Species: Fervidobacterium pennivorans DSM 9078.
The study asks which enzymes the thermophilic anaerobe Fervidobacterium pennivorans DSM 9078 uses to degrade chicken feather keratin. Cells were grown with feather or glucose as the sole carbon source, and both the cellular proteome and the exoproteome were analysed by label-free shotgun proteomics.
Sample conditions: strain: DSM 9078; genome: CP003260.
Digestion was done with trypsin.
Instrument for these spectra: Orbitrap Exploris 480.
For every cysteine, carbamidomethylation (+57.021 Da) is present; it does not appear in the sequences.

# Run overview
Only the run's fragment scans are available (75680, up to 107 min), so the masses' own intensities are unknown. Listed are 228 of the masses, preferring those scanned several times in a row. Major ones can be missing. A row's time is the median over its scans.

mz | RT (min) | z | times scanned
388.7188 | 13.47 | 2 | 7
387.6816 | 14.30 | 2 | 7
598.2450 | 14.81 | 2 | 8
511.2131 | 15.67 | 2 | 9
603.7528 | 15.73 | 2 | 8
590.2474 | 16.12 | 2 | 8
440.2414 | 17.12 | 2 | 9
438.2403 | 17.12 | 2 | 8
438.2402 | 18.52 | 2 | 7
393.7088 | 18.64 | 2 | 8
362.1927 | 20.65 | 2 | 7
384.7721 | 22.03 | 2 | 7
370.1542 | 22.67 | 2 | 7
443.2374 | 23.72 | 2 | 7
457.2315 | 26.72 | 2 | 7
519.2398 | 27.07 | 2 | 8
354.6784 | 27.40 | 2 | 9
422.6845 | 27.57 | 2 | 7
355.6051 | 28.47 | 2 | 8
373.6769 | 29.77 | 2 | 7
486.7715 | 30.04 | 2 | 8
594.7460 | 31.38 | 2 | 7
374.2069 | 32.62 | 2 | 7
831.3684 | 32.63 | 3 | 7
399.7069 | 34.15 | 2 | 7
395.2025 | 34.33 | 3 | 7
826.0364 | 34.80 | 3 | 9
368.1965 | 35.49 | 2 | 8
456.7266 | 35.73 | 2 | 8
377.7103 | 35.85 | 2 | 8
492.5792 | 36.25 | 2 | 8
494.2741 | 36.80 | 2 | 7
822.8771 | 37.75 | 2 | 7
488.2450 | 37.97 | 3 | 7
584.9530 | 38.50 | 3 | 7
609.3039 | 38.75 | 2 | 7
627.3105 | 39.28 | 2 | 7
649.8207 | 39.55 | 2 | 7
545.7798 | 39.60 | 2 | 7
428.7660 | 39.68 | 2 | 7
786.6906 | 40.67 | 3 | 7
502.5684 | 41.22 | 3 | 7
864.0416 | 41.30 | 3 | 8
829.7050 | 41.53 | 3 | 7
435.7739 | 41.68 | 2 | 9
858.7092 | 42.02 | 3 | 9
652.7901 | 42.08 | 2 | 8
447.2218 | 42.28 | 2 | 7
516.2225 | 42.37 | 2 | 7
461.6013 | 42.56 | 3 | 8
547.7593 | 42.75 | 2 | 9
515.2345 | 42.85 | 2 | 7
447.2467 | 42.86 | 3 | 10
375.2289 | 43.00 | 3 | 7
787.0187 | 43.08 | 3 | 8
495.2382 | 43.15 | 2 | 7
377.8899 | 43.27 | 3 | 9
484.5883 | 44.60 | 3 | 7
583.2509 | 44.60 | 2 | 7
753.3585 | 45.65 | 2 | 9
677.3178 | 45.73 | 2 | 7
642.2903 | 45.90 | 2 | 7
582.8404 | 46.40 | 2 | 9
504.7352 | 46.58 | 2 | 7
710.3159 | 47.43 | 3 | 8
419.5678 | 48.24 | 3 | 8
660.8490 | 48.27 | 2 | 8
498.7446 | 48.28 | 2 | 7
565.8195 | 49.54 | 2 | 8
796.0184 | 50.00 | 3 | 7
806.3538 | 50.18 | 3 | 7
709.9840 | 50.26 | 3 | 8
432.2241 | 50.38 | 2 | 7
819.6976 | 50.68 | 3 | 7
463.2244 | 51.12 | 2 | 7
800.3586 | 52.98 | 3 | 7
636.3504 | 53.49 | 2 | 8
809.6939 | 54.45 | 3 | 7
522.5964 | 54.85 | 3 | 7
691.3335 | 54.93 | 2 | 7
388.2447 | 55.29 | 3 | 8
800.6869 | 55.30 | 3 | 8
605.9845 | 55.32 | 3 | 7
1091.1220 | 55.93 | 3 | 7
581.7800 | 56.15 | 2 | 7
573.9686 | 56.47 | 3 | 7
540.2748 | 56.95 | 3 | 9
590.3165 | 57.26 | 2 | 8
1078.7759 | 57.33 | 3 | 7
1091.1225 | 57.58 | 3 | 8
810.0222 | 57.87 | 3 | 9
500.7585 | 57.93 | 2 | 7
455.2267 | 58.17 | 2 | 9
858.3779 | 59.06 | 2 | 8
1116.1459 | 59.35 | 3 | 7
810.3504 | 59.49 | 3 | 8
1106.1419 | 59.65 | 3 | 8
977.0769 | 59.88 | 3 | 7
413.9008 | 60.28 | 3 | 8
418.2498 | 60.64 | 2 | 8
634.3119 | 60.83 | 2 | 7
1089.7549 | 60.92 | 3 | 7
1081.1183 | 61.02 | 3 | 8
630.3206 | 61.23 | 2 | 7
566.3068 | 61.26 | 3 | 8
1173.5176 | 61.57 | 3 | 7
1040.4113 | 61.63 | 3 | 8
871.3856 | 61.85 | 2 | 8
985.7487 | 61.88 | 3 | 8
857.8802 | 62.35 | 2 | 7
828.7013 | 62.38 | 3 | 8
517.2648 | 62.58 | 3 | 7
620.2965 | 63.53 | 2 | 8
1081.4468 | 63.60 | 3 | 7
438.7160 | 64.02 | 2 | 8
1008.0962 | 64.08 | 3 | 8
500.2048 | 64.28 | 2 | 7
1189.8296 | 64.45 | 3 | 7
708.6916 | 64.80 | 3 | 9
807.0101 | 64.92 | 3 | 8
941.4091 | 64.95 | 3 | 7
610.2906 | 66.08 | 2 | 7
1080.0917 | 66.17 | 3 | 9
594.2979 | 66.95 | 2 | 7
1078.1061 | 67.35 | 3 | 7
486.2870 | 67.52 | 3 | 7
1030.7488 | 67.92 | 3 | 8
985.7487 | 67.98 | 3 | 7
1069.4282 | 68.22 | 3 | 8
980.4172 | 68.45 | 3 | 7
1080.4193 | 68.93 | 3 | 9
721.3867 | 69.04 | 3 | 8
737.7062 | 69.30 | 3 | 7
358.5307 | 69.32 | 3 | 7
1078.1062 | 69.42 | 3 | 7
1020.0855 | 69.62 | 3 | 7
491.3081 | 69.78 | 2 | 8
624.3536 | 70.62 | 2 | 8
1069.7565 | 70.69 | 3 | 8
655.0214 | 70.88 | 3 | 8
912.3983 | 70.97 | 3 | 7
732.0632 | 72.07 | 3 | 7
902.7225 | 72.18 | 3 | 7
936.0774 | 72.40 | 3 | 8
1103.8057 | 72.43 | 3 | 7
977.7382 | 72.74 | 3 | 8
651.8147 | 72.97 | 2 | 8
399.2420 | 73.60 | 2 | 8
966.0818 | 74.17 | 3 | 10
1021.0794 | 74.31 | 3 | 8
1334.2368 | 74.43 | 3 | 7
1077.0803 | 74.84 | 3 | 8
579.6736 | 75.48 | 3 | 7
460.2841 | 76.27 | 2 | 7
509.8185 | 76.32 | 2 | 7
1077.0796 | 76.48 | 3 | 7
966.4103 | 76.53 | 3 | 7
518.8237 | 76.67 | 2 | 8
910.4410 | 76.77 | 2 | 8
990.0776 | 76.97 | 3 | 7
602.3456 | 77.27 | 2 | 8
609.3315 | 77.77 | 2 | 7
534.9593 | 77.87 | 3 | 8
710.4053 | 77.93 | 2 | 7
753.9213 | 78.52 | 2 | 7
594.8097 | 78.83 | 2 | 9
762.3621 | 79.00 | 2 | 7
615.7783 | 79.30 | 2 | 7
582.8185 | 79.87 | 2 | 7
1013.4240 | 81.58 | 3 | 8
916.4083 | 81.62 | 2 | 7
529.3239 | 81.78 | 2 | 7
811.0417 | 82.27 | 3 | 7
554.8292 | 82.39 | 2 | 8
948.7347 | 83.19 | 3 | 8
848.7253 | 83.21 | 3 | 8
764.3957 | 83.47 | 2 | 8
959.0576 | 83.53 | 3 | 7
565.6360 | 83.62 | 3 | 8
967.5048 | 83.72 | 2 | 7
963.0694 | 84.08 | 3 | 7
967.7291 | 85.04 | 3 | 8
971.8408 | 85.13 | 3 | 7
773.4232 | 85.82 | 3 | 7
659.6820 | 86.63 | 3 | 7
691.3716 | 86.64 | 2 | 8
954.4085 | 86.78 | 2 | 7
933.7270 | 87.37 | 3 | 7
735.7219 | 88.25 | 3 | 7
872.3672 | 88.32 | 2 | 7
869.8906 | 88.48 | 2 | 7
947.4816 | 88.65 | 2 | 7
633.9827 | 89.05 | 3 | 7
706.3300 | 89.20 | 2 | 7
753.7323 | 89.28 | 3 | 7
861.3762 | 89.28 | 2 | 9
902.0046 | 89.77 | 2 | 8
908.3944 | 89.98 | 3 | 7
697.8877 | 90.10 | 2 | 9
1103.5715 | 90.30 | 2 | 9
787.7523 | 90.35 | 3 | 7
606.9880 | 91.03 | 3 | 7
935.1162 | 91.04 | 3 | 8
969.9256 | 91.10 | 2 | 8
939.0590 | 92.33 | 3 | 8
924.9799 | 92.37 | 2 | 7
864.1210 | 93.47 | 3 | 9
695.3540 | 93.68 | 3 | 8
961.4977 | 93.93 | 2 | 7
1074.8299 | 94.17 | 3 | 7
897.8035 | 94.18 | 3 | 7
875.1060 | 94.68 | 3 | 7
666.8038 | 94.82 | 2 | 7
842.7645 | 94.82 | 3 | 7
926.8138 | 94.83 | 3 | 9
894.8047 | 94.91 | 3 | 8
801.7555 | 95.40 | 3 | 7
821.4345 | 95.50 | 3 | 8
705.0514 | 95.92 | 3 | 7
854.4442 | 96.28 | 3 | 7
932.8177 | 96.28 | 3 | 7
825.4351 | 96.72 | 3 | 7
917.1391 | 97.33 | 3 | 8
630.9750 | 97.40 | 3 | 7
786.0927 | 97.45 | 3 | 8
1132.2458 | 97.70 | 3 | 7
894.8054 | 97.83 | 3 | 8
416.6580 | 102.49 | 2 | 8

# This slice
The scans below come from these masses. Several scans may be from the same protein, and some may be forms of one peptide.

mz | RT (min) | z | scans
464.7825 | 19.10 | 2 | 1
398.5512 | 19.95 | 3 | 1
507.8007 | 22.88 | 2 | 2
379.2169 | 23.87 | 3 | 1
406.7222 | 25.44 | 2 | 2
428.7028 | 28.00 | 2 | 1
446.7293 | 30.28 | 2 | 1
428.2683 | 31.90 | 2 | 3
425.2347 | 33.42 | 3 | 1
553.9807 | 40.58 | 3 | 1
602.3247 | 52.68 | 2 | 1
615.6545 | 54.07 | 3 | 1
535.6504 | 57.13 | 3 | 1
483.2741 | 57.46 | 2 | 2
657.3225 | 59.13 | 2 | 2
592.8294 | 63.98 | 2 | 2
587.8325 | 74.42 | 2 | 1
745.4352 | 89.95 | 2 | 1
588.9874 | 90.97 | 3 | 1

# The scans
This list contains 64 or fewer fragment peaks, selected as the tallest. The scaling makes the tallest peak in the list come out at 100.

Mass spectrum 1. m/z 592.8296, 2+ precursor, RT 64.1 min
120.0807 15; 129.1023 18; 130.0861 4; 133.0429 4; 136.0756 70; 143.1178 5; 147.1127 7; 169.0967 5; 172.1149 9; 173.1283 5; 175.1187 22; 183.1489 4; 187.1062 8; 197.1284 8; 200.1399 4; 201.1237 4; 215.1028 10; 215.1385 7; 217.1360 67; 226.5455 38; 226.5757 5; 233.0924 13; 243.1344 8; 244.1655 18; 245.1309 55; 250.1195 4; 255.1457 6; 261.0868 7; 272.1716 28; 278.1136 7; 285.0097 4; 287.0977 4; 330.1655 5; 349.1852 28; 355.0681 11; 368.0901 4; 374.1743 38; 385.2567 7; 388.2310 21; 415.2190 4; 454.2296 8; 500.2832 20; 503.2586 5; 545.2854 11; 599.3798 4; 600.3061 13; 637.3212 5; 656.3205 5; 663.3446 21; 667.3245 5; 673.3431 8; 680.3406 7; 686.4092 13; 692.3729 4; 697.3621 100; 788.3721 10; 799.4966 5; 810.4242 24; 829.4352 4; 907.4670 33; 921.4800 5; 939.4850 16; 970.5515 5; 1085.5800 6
Peptide call: VDGNISLELPK 90%
From: DUF5723 domain-containing protein (Ferpe_1911, H9UEL7)
Labelled peaks: 129.10 [y1-H2O] | 130.09 [y1-NH3] | 147.11 [y1] | 187.11 [a2] | 215.10 [b2] | 244.17 [y2] | 599.38 [y5] | 686.41 [y6] | 799.50 [y7] | 970.55 [y9] | 1085.58 [y10]

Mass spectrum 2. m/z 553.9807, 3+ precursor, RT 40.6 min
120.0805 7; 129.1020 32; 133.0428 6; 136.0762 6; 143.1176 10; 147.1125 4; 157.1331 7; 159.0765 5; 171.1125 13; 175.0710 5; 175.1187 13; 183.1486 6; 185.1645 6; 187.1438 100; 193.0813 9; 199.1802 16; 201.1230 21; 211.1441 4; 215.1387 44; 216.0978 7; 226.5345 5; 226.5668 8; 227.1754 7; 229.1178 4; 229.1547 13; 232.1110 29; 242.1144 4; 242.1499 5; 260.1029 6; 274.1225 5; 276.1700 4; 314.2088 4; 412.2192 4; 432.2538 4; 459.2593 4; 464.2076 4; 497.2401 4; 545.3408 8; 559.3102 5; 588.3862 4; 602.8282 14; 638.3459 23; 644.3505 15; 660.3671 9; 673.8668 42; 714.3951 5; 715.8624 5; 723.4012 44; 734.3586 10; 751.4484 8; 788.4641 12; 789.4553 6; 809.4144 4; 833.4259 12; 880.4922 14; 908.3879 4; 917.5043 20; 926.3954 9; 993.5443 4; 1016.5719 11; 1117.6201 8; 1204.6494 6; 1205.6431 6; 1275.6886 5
Peptide call: TLVAASTVEKDIKER 99%
From: Large ribosomal subunit protein uL18 (rplR, H9UD81)
Labelled peaks: 143.12 [internal VA-CO] | 159.08 [internal AS] | 171.11 [internal VA] | 175.12 [y1] | 187.14 [a2] | 201.12 [internal TV] | 215.14 [b2] | 229.12 [internal VE] | 242.15 [internal VAA] | 314.21 [b3] | 432.25 [y3] | 459.26 [y7++] | 545.34 [y4] | 559.31 [y9++] | 602.83 [y10++] | 638.35 [y11++] | 660.37 [y5] | 673.87 [y12++] | 714.40 [y13-H2O++] | 723.40 [y13++] | 788.46 [y6] | 917.50 [y7] | 1016.57 [y8] | 1117.62 [y9] | 1204.65 [y10] | 1205.64 [y10 13C] | 1275.69 [y11]

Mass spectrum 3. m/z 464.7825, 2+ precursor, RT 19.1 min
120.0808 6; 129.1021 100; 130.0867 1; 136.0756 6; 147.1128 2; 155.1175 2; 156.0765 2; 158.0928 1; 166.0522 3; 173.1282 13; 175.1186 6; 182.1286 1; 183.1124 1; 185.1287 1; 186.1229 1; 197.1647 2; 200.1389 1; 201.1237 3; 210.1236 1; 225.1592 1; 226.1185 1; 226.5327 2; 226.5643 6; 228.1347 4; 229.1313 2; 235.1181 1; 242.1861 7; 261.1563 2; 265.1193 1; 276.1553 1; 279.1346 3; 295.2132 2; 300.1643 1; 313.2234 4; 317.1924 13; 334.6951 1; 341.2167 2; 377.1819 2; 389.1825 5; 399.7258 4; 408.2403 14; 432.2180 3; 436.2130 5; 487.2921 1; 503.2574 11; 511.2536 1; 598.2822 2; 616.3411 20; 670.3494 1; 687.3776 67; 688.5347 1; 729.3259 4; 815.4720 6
Peptide call: IKALADAAR 99%
From: Large ribosomal subunit protein uL18 (rplR, H9UD81)
Labelled peaks: 158.09 [y1-NH3] | 175.12 [y1] | 185.13 [internal AL] | 200.14 [internal KA] | 225.16 [b2-NH3] | 229.13 [y2-NH3] | 242.19 [b2] | 295.21 [b3-H2O] | 300.16 [y3-NH3] | 313.22 [b3] | 317.19 [y3] | 399.73 [y8-NH3++] | 408.24 [y8++] | 432.22 [y4] | 503.26 [y5] | 616.34 [y6] | 670.35 [y7-NH3] | 687.38 [y7] | 815.47 [y8]

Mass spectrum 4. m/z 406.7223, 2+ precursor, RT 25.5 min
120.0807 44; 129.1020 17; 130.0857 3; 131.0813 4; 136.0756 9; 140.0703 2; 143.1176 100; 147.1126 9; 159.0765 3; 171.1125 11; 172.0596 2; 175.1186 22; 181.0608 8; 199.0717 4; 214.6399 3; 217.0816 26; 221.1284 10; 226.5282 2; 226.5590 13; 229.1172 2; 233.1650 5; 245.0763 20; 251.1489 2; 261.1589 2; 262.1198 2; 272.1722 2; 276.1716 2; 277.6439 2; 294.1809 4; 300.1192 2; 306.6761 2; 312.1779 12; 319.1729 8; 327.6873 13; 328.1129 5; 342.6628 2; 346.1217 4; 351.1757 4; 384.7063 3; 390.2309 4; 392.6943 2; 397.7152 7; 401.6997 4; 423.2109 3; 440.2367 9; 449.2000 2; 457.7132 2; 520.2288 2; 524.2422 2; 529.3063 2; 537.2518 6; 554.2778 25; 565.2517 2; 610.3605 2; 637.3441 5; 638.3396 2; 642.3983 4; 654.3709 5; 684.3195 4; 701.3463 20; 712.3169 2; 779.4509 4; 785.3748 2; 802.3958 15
Peptide call: no peptide assigned

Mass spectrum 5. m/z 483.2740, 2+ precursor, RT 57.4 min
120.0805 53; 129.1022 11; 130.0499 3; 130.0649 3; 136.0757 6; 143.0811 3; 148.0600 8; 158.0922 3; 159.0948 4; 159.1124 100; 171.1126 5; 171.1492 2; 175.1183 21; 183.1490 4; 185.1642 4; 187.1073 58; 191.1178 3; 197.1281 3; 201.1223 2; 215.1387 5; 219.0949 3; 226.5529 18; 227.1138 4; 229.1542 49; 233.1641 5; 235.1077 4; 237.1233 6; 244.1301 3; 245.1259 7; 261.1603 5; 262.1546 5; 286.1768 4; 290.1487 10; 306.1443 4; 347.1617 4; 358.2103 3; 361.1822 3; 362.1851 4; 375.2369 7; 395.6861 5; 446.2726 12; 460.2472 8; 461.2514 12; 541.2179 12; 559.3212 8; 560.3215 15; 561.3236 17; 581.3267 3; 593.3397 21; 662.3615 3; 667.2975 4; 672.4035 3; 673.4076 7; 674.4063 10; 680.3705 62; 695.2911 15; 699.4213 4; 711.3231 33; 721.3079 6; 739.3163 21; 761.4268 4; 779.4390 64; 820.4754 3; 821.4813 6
Peptide call: SVVSFAISR 99%
From: P-loop-containing kinase (Ferpe_1470, H9UDE6)
Labelled peaks: 120.08 [F immonium] | 158.09 [y1-NH3] | 159.11 [a2] | 175.12 [y1] | 187.11 [b2] | 201.12 [internal IS] | 235.11 [internal SF] | 245.13 [y2-NH3] | 262.15 [y2] | 286.18 [b3] | 306.14 [internal SFA] | 358.21 [y3-NH3] | 375.24 [y3] | 446.27 [y4] | 593.34 [y5] | 662.36 [y6-H2O] | 680.37 [y6] | 761.43 [y7-H2O] | 779.44 [y7]

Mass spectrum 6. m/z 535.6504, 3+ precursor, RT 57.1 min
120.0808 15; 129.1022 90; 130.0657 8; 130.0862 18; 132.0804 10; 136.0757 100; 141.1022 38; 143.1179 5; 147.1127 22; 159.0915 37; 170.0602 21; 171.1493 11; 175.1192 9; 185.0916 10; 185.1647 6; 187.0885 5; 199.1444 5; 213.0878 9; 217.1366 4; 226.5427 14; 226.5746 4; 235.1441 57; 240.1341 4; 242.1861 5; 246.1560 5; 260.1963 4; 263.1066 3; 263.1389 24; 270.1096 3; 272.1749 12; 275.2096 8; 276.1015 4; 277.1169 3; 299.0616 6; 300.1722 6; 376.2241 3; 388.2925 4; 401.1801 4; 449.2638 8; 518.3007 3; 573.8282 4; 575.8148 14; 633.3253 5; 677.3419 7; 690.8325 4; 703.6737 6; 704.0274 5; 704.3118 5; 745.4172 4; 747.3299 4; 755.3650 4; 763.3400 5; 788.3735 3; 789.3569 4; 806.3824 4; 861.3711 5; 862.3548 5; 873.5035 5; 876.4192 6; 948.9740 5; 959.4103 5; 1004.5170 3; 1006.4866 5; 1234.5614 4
Peptide call: VVFLTATKETLVQR 90%
From: P-loop-containing kinase (Ferpe_1470, H9UDE6)
Labelled peaks: 120.08 [F immonium] | 171.15 [a2] | 175.12 [y1] | 199.14 [b2] | 573.83 [y10++] | 745.42 [y6]

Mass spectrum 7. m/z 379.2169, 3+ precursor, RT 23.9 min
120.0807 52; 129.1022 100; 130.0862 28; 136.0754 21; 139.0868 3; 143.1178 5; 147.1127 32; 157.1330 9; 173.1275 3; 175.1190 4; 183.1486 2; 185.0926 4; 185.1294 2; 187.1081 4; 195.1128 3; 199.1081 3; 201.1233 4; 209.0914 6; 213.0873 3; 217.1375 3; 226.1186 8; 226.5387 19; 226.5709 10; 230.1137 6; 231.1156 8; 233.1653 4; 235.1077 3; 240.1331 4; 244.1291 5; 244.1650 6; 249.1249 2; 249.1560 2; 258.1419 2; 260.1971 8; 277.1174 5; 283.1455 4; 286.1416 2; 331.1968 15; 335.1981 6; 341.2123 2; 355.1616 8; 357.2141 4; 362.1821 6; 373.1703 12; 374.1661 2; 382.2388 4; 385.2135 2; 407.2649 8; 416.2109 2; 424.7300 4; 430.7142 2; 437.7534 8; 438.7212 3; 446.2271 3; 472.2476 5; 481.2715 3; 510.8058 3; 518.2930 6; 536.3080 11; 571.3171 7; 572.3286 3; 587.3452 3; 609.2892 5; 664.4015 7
Peptide call: DKEVKEFLK 99%
From: P-loop-containing kinase (Ferpe_1470, H9UDE6)
Labelled peaks: 120.08 [F immonium] | 129.10 [y1-H2O] | 130.09 [y1-NH3] | 147.11 [y1] | 226.12 [b2-H2O] | 244.13 [b2] | 260.20 [y2] | 355.16 [b3-H2O] | 357.21 [internal KEV] | 373.17 [b3] | 382.24 [y6++] | 407.26 [y3] | 437.75 [y7-H2O++] | 510.81 [y8++] | 518.29 [y4-H2O] | 536.31 [y4] | 664.40 [y5]

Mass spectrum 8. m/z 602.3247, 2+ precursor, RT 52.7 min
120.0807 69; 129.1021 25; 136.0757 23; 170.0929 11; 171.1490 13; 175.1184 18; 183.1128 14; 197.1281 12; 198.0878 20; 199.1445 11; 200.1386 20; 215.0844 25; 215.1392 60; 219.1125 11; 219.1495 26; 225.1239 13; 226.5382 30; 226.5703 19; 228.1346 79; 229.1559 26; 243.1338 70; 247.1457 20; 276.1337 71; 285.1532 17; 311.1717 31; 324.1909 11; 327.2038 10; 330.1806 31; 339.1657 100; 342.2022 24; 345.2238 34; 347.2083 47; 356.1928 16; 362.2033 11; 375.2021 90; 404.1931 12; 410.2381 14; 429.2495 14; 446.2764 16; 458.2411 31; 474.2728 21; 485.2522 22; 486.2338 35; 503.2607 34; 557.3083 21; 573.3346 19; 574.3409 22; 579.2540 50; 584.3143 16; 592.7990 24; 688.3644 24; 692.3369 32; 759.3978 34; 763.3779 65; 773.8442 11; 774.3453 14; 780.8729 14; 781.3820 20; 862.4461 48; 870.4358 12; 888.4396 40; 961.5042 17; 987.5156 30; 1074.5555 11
Peptide call: ELVVAIGCTGGK 99%
From: P-loop-containing kinase (Ferpe_1470, H9UDE6)
Labelled peaks: 129.10 [y1-H2O] | 215.14 [a2] | 225.12 [b2-H2O] | 243.13 [b2] | 324.19 [b3-H2O] | 342.20 [b3] | 362.20 [y4] | 579.25 [y6] | 692.34 [y7] | 763.38 [y8] | 862.45 [y9] | 961.50 [y10]

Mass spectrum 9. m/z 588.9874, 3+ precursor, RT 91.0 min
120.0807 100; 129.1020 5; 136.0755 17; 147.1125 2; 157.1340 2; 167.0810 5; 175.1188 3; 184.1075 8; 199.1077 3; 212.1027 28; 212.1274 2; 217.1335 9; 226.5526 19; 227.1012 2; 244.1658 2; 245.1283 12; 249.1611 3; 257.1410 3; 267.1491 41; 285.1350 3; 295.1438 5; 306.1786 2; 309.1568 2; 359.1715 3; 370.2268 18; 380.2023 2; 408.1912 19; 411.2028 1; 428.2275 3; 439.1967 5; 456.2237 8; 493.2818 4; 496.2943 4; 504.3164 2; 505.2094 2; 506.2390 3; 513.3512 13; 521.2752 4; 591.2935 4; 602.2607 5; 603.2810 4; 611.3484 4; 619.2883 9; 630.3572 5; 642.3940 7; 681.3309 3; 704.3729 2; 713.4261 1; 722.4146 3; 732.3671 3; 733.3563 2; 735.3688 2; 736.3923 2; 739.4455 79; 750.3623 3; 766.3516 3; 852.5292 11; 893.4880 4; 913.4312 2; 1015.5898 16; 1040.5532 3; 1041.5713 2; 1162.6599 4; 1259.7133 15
Peptide call: FFPNPFYIPELRPK 99%
From: P-loop-containing kinase (Ferpe_1470, H9UDE6)
Labelled peaks: 120.08 [F immonium] | 129.10 [y1-H2O] | 136.08 [Y immonium] | 147.11 [y1] | 184.11 [internal PN-CO] | 199.11 [internal PE-CO] | 212.10 [internal PN] | 217.13 [internal FP-CO] | 227.10 [internal PE] | 244.17 [y2] | 245.13 [internal FP] | 267.15 [a2] | 295.14 [b2] | 309.16 [internal PNP] | 359.17 [internal FPN] | 370.23 [y6++] | 408.19 [internal PFY] | 456.22 [internal FPNP] | 506.24 [b4] | 513.35 [y4] | 521.28 [internal PFYI] | 619.29 [internal PNPFY] | 630.36 [y10++] | 642.39 [y5] | 722.41 [y6-NH3] | 732.37 [internal PNPFYI] | 739.45 [y6] | 750.36 [b6] | 852.53 [y7] | 913.43 [b7] | 1015.59 [y8] | 1162.66 [y9] | 1259.71 [y10]

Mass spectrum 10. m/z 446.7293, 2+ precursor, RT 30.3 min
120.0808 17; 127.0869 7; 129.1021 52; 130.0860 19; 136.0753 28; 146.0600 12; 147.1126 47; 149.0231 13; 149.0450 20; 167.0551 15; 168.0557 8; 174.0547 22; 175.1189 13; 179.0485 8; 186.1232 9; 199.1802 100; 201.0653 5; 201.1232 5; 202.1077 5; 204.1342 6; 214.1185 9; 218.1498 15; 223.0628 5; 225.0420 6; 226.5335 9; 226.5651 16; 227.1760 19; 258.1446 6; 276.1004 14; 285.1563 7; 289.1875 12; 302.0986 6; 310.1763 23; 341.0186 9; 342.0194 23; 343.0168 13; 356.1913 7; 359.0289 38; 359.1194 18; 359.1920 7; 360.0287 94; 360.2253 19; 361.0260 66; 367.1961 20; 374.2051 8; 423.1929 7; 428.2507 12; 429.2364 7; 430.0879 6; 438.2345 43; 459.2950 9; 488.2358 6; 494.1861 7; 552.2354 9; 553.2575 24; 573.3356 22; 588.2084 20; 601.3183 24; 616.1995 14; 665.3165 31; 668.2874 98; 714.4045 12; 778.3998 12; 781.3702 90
Peptide call: TW(diox)NVAAAK 40%
From: Large ribosomal subunit protein uL18 (rplR, H9UD81), if the peptide is right
Labelled peaks: 129.10 [y1-H2O] | 130.09 [y1-NH3] | 147.11 [y1] | 201.12 [y2-NH3] | 218.15 [y2] | 289.19 [y3] | 360.23 [y4] | 459.30 [y5] | 573.34 [y6]

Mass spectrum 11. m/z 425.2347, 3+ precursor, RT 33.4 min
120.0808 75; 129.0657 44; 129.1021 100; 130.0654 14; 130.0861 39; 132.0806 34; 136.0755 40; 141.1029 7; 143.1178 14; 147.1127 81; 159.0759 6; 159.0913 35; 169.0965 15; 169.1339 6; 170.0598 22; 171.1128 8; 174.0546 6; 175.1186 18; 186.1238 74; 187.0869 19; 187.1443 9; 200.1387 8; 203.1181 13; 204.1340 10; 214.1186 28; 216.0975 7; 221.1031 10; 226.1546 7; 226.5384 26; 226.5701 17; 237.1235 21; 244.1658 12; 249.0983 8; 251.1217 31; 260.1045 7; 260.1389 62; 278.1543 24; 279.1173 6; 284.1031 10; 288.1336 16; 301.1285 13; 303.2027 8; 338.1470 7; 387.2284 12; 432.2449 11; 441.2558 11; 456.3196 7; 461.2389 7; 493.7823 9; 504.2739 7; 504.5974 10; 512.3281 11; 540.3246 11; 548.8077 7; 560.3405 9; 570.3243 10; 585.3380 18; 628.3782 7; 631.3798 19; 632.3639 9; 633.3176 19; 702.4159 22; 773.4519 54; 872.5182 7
Peptide call: TWNVAAAKEVGK 99%
From: Large ribosomal subunit protein uL18 (rplR, H9UD81)
Labelled peaks: 129.10 [y1-H2O] | 130.09 [y1-NH3] | 147.11 [y1] | 159.09 [W immonium] | 186.12 [y2-H2O] | 204.13 [y2] | 214.12 [internal AAA] | 260.14 [a2] | 288.13 [b2] | 303.20 [y3] | 387.23 [y8++] | 432.24 [y4] | 493.78 [y10++] | 560.34 [y5] | 631.38 [y6] | 702.42 [y7] | 773.45 [y8] | 872.52 [y9]

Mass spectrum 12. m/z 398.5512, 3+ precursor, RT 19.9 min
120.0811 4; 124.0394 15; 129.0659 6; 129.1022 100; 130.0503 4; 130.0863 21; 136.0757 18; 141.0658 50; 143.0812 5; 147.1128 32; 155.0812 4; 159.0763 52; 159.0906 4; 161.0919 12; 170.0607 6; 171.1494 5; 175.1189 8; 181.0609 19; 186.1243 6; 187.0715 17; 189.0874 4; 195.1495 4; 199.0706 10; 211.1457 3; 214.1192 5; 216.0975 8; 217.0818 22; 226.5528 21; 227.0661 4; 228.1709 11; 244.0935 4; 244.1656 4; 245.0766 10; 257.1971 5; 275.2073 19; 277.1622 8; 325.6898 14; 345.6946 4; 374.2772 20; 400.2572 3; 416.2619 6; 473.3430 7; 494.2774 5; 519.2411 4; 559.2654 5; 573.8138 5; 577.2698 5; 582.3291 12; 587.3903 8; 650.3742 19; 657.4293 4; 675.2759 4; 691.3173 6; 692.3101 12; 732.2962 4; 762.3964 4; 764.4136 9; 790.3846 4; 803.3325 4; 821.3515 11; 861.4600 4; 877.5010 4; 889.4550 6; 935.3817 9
Peptide call: TSQLNPHQLR 90%
From: P-loop-containing kinase (Ferpe_1470, H9UDE6)
Labelled peaks: 161.09 [a2] | 175.12 [y1] | 189.09 [b2] | 277.16 [y4++] | 325.69 [y5++] | 416.26 [y3] | 650.37 [y5] | 764.41 [y6] | 877.50 [y7]

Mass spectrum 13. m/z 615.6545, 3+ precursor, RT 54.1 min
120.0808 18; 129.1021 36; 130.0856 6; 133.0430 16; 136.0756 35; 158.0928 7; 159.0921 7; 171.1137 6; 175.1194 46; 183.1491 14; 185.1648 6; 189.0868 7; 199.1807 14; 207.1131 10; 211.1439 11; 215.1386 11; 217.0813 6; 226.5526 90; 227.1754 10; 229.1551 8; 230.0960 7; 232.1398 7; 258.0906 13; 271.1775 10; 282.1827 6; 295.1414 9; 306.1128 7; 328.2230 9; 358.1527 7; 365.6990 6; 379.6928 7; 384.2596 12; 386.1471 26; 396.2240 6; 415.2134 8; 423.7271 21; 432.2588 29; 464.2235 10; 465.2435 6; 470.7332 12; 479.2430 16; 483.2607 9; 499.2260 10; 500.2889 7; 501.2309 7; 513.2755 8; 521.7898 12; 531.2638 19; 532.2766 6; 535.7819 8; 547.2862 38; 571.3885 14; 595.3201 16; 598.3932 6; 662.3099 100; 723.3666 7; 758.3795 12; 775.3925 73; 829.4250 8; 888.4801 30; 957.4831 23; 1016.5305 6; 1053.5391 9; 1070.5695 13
Peptide call: SEKHIYAQIIDDTVGR 99%
From: Large ribosomal subunit protein uL18 (rplR, H9UD81)
Labelled peaks: 136.08 [Y immonium] | 158.09 [y1-NH3] | 175.12 [y1] | 189.09 [a2] | 199.18 [internal II-CO] | 217.08 [b2] | 227.18 [internal II] | 232.14 [y2] | 379.69 [b6++] | 415.21 [b7++] | 432.26 [y4] | 464.22 [b4-H2O] | 470.73 [b8-NH3++] | 479.24 [b8++] | 535.78 [b9++] | 547.29 [y5] | 595.32 [b5] | 662.31 [y6] | 758.38 [b6] | 775.39 [y7] | 829.43 [b7] | 888.48 [y8] | 957.48 [b8] | 1016.53 [y9] | 1053.54 [b9-NH3] | 1070.57 [b9]

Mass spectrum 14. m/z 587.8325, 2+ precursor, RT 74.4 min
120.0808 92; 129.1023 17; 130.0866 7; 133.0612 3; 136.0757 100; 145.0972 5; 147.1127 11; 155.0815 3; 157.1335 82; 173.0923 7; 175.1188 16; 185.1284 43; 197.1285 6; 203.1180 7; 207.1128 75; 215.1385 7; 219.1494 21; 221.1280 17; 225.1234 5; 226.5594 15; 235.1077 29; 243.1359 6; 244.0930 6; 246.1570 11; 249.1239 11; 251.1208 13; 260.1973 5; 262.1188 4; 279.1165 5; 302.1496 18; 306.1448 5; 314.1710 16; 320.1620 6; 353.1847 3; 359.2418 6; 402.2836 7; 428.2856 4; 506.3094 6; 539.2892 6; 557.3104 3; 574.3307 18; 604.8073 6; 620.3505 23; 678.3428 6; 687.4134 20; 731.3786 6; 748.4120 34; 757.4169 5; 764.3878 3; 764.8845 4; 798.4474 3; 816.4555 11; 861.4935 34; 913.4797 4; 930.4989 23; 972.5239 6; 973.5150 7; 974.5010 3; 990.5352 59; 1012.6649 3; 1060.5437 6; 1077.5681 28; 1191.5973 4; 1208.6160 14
Peptide call: AIELQNFIAR 99%
From: Prepilin-type N-terminal cleavage/methylation domain-containing protein (Ferpe_1349, H9UD33)
Labelled peaks: 120.08 [F immonium] | 157.13 [a2] | 175.12 [y1] | 185.13 [b2] | 215.14 [internal IE-CO] | 225.12 [internal IE-H2O] | 243.14 [internal IE] | 246.16 [y2] | 262.12 [internal NF] | 314.17 [b3] | 359.24 [y3] | 506.31 [y4] | 620.35 [y5] | 731.38 [y6-NH3] | 748.41 [y6] | 861.49 [y7] | 972.52 [y8-H2O] | 973.52 [y8-NH3] | 990.54 [y8]
Further peaks fit a co-eluting peptide: AYATFMFNELGDRVK [z=3] - 147.11 [y1] | 235.11 [b2] | 306.14 [b3] | 402.28 [y3] | 574.33 [y5] | 687.41 [y6] | 816.46 [y7] | 930.50 [y8] | 1077.57 [y9] | 1208.62 [y10]

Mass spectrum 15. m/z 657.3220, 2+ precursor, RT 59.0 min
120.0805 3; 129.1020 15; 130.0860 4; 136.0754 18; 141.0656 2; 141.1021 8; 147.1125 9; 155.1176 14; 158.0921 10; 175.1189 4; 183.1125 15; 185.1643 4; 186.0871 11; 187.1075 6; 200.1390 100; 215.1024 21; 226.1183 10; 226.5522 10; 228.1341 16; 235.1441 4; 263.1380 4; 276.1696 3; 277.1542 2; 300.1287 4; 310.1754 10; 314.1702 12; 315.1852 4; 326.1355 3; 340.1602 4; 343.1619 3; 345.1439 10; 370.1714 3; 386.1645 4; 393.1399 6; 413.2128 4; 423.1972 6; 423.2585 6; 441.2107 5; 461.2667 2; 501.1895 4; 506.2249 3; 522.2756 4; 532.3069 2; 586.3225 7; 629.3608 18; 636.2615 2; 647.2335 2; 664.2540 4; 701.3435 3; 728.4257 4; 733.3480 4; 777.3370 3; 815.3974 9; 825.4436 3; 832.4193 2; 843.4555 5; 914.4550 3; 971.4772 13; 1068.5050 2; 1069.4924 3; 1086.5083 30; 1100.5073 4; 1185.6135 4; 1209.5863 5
Peptide call: NIDGVNDYLYK 99%
From: P-loop-containing kinase (Ferpe_1470, H9UDE6)
Labelled peaks: 129.10 [y1-H2O] | 130.09 [y1-NH3] | 136.08 [Y immonium] | 147.11 [y1] | 200.14 [a2] | 228.13 [b2] | 277.15 [internal YL] | 310.18 [y2] | 326.14 [b3-NH3] | 343.16 [b3] | 386.16 [internal DGVN] | 393.14 [internal NDY] | 423.26 [y3] | 506.22 [internal NDYL] | 586.32 [y4] | 701.34 [y5] | 815.40 [y6] | 914.46 [y7] | 971.48 [y8] | 1068.51 [y9-H2O] | 1069.49 [y9-NH3] | 1086.51 [y9]
Further peaks fit a co-eluting peptide: NANLVFKDQVDVPASNLK [z=3] - 186.09 [b2] | 300.13 [b3] | 413.21 [b4] | 532.31 [y5] | 629.36 [y6] | 728.43 [y7] | 843.46 [y8] | 1185.61 [y11]

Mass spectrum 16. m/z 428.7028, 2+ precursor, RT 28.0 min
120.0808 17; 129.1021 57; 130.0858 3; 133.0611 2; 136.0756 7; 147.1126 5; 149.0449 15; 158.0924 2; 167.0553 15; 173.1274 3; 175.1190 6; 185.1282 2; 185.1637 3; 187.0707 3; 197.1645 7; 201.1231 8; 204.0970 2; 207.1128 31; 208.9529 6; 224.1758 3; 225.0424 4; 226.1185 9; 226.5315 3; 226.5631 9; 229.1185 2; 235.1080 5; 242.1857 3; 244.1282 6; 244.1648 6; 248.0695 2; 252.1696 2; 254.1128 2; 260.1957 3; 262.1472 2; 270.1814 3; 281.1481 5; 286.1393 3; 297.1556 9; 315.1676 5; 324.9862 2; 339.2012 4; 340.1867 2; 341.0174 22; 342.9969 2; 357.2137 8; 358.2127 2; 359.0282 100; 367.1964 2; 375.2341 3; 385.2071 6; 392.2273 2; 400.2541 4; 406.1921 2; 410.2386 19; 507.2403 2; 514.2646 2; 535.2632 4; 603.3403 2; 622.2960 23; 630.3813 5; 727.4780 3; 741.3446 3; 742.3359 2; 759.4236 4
Peptide call: no reliable match

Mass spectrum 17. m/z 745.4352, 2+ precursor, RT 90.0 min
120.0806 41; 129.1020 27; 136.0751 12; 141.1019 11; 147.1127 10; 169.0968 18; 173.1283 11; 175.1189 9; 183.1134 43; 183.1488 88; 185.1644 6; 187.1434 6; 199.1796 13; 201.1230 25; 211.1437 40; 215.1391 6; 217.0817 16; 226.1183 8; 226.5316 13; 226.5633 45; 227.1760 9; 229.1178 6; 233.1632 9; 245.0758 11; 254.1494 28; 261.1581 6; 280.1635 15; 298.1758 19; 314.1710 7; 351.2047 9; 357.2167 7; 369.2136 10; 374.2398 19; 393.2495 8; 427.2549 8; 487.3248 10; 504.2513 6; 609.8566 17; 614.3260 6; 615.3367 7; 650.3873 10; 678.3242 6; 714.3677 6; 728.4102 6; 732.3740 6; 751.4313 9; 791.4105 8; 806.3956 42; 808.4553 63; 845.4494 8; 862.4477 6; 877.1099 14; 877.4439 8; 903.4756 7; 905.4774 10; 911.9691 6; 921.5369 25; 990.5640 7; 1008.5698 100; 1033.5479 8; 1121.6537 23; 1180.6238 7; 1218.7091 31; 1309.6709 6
Peptide call: LSAPISLGTYLNLK 99%
From: DUF5723 domain-containing protein (Ferpe_1911, H9UEL7)
Labelled peaks: 129.10 [y1-H2O] | 136.08 [Y immonium] | 141.10 [internal AP-CO] | 147.11 [y1] | 169.10 [internal AP] | 173.13 [a2] | 183.11 [b2-H2O] | 183.15 [internal PI-CO] | 201.12 [b2] | 211.14 [internal PI] | 254.15 [b3-H2O] | 280.16 [internal PIS-H2O] | 298.18 [internal PIS] | 351.20 [b4-H2O] | 357.22 [y3-NH3] | 369.21 [b4] | 374.24 [y3] | 487.32 [y4] | 609.86 [y11++] | 650.39 [y5] | 751.43 [y6] | 808.46 [y7] | 921.54 [y8] | 990.56 [y9-H2O] | 1008.57 [y9] | 1121.65 [y10] | 1218.71 [y11]

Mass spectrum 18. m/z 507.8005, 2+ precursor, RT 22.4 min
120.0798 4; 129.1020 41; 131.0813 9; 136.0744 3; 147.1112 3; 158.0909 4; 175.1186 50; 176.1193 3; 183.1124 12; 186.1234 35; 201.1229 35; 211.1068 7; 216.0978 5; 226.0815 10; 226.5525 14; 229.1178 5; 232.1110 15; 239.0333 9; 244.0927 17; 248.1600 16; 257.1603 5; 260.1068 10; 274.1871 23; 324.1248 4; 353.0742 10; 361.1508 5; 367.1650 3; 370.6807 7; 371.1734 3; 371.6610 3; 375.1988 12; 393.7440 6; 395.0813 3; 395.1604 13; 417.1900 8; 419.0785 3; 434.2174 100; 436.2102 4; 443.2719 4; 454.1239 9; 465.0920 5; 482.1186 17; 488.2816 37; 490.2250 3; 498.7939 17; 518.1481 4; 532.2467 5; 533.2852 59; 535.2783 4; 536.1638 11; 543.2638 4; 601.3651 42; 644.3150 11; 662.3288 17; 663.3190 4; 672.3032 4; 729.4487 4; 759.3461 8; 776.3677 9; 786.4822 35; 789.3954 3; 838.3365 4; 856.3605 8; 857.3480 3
Peptide call: EVGKIIAER 99%
From: Large ribosomal subunit protein uL18 (rplR, H9UD81)
Labelled peaks: 158.09 [y1-NH3] | 175.12 [y1] | 201.12 [a2] | 211.11 [b2-H2O] | 229.12 [b2] | 375.20 [y3] | 393.74 [y7++] | 488.28 [y4] | 498.79 [prec-H2O++] | 601.37 [y5] | 786.48 [y7]

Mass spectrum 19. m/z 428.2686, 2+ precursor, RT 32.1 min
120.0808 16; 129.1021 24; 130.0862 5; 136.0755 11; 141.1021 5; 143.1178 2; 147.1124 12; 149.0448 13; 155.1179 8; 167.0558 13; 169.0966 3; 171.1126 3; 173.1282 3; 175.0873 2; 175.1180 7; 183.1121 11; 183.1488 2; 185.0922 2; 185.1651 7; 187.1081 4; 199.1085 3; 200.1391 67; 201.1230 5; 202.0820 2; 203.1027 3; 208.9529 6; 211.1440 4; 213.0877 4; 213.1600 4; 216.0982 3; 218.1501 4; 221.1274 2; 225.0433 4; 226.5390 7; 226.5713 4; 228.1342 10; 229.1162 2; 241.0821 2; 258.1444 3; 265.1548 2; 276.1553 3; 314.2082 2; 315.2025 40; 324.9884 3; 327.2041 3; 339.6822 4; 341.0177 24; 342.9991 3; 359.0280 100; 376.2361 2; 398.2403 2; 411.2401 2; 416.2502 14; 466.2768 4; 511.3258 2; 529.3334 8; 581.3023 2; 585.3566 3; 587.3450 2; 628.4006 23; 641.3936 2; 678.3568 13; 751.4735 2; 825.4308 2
Peptide call: NIVITPAK 99%
From: DUF5723 domain-containing protein (Ferpe_1911, H9UEL7)
Labelled peaks: 129.10 [y1-H2O] | 130.09 [y1-NH3] | 147.11 [y1] | 200.14 [a2] | 201.12 [y2-NH3] | 218.15 [y2] | 228.13 [b2] | 314.21 [internal VIT] | 315.20 [y3] | 327.20 [b3] | 398.24 [y4-H2O] | 416.25 [y4] | 511.33 [y5-H2O] | 529.33 [y5] | 628.40 [y6]

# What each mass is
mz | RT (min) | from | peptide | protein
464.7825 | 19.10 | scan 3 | IKALADAAR | rplR
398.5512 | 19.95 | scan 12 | TSQLNPHQLR | P-loop-containing kinase (H9UDE6)
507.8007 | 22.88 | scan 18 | EVGKIIAER | rplR
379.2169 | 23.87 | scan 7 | DKEVKEFLK | P-loop-containing kinase (H9UDE6)
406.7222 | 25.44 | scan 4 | no label | -
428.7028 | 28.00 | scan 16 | no label | -
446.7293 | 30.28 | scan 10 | TW(diox)NVAAAK (only a guess) | rplR, if the peptide is right
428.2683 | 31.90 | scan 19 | NIVITPAK | DUF5723 domain-containing protein (H9UEL7)
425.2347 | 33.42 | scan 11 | TWNVAAAKEVGK | rplR
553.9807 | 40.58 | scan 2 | TLVAASTVEKDIKER | rplR
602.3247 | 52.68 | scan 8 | ELVVAIGCTGGK | P-loop-containing kinase (H9UDE6)
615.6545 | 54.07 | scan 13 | SEKHIYAQIIDDTVGR | rplR
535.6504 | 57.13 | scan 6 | VVFLTATKETLVQR | P-loop-containing kinase (H9UDE6)
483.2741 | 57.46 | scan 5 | SVVSFAISR | P-loop-containing kinase (H9UDE6)
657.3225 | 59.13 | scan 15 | NIDGVNDYLYK | P-loop-containing kinase (H9UDE6)
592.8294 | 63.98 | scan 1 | VDGNISLELPK | DUF5723 domain-containing protein (H9UEL7)
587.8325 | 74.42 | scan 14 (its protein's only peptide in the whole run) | AIELQNFIAR | Prepilin-type N-terminal cleavage/methylation domain-containing protein (H9UD33) (rests on one peptide)
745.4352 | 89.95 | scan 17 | LSAPISLGTYLNLK | DUF5723 domain-containing protein (H9UEL7)
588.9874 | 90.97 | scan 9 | FFPNPFYIPELRPK | P-loop-containing kinase (H9UDE6)

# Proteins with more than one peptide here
- Scans 1, 17 and 19: 3 peptides of DUF5723 domain-containing protein (Ferpe_1911, H9UEL7). These scans cover residues 88-101, 113-123 and 253-260 of its 406 residues.
- Scans 2, 3, 11, 13 and 18: 5 peptides of Large ribosomal subunit protein uL18 (rplR, H9UD81). These scans cover residues 36-66, 70-86 and 108-116 of its 122 residues. Scan 10 may belong here too.
- Scans 5, 6, 7, 8, 9, 12 and 15: 7 peptides of P-loop-containing kinase (Ferpe_1470, H9UDE6). These scans cover residues 82-95, 136-145, 185-198, 202-221, 224-232 and 240-251 of its 282 residues.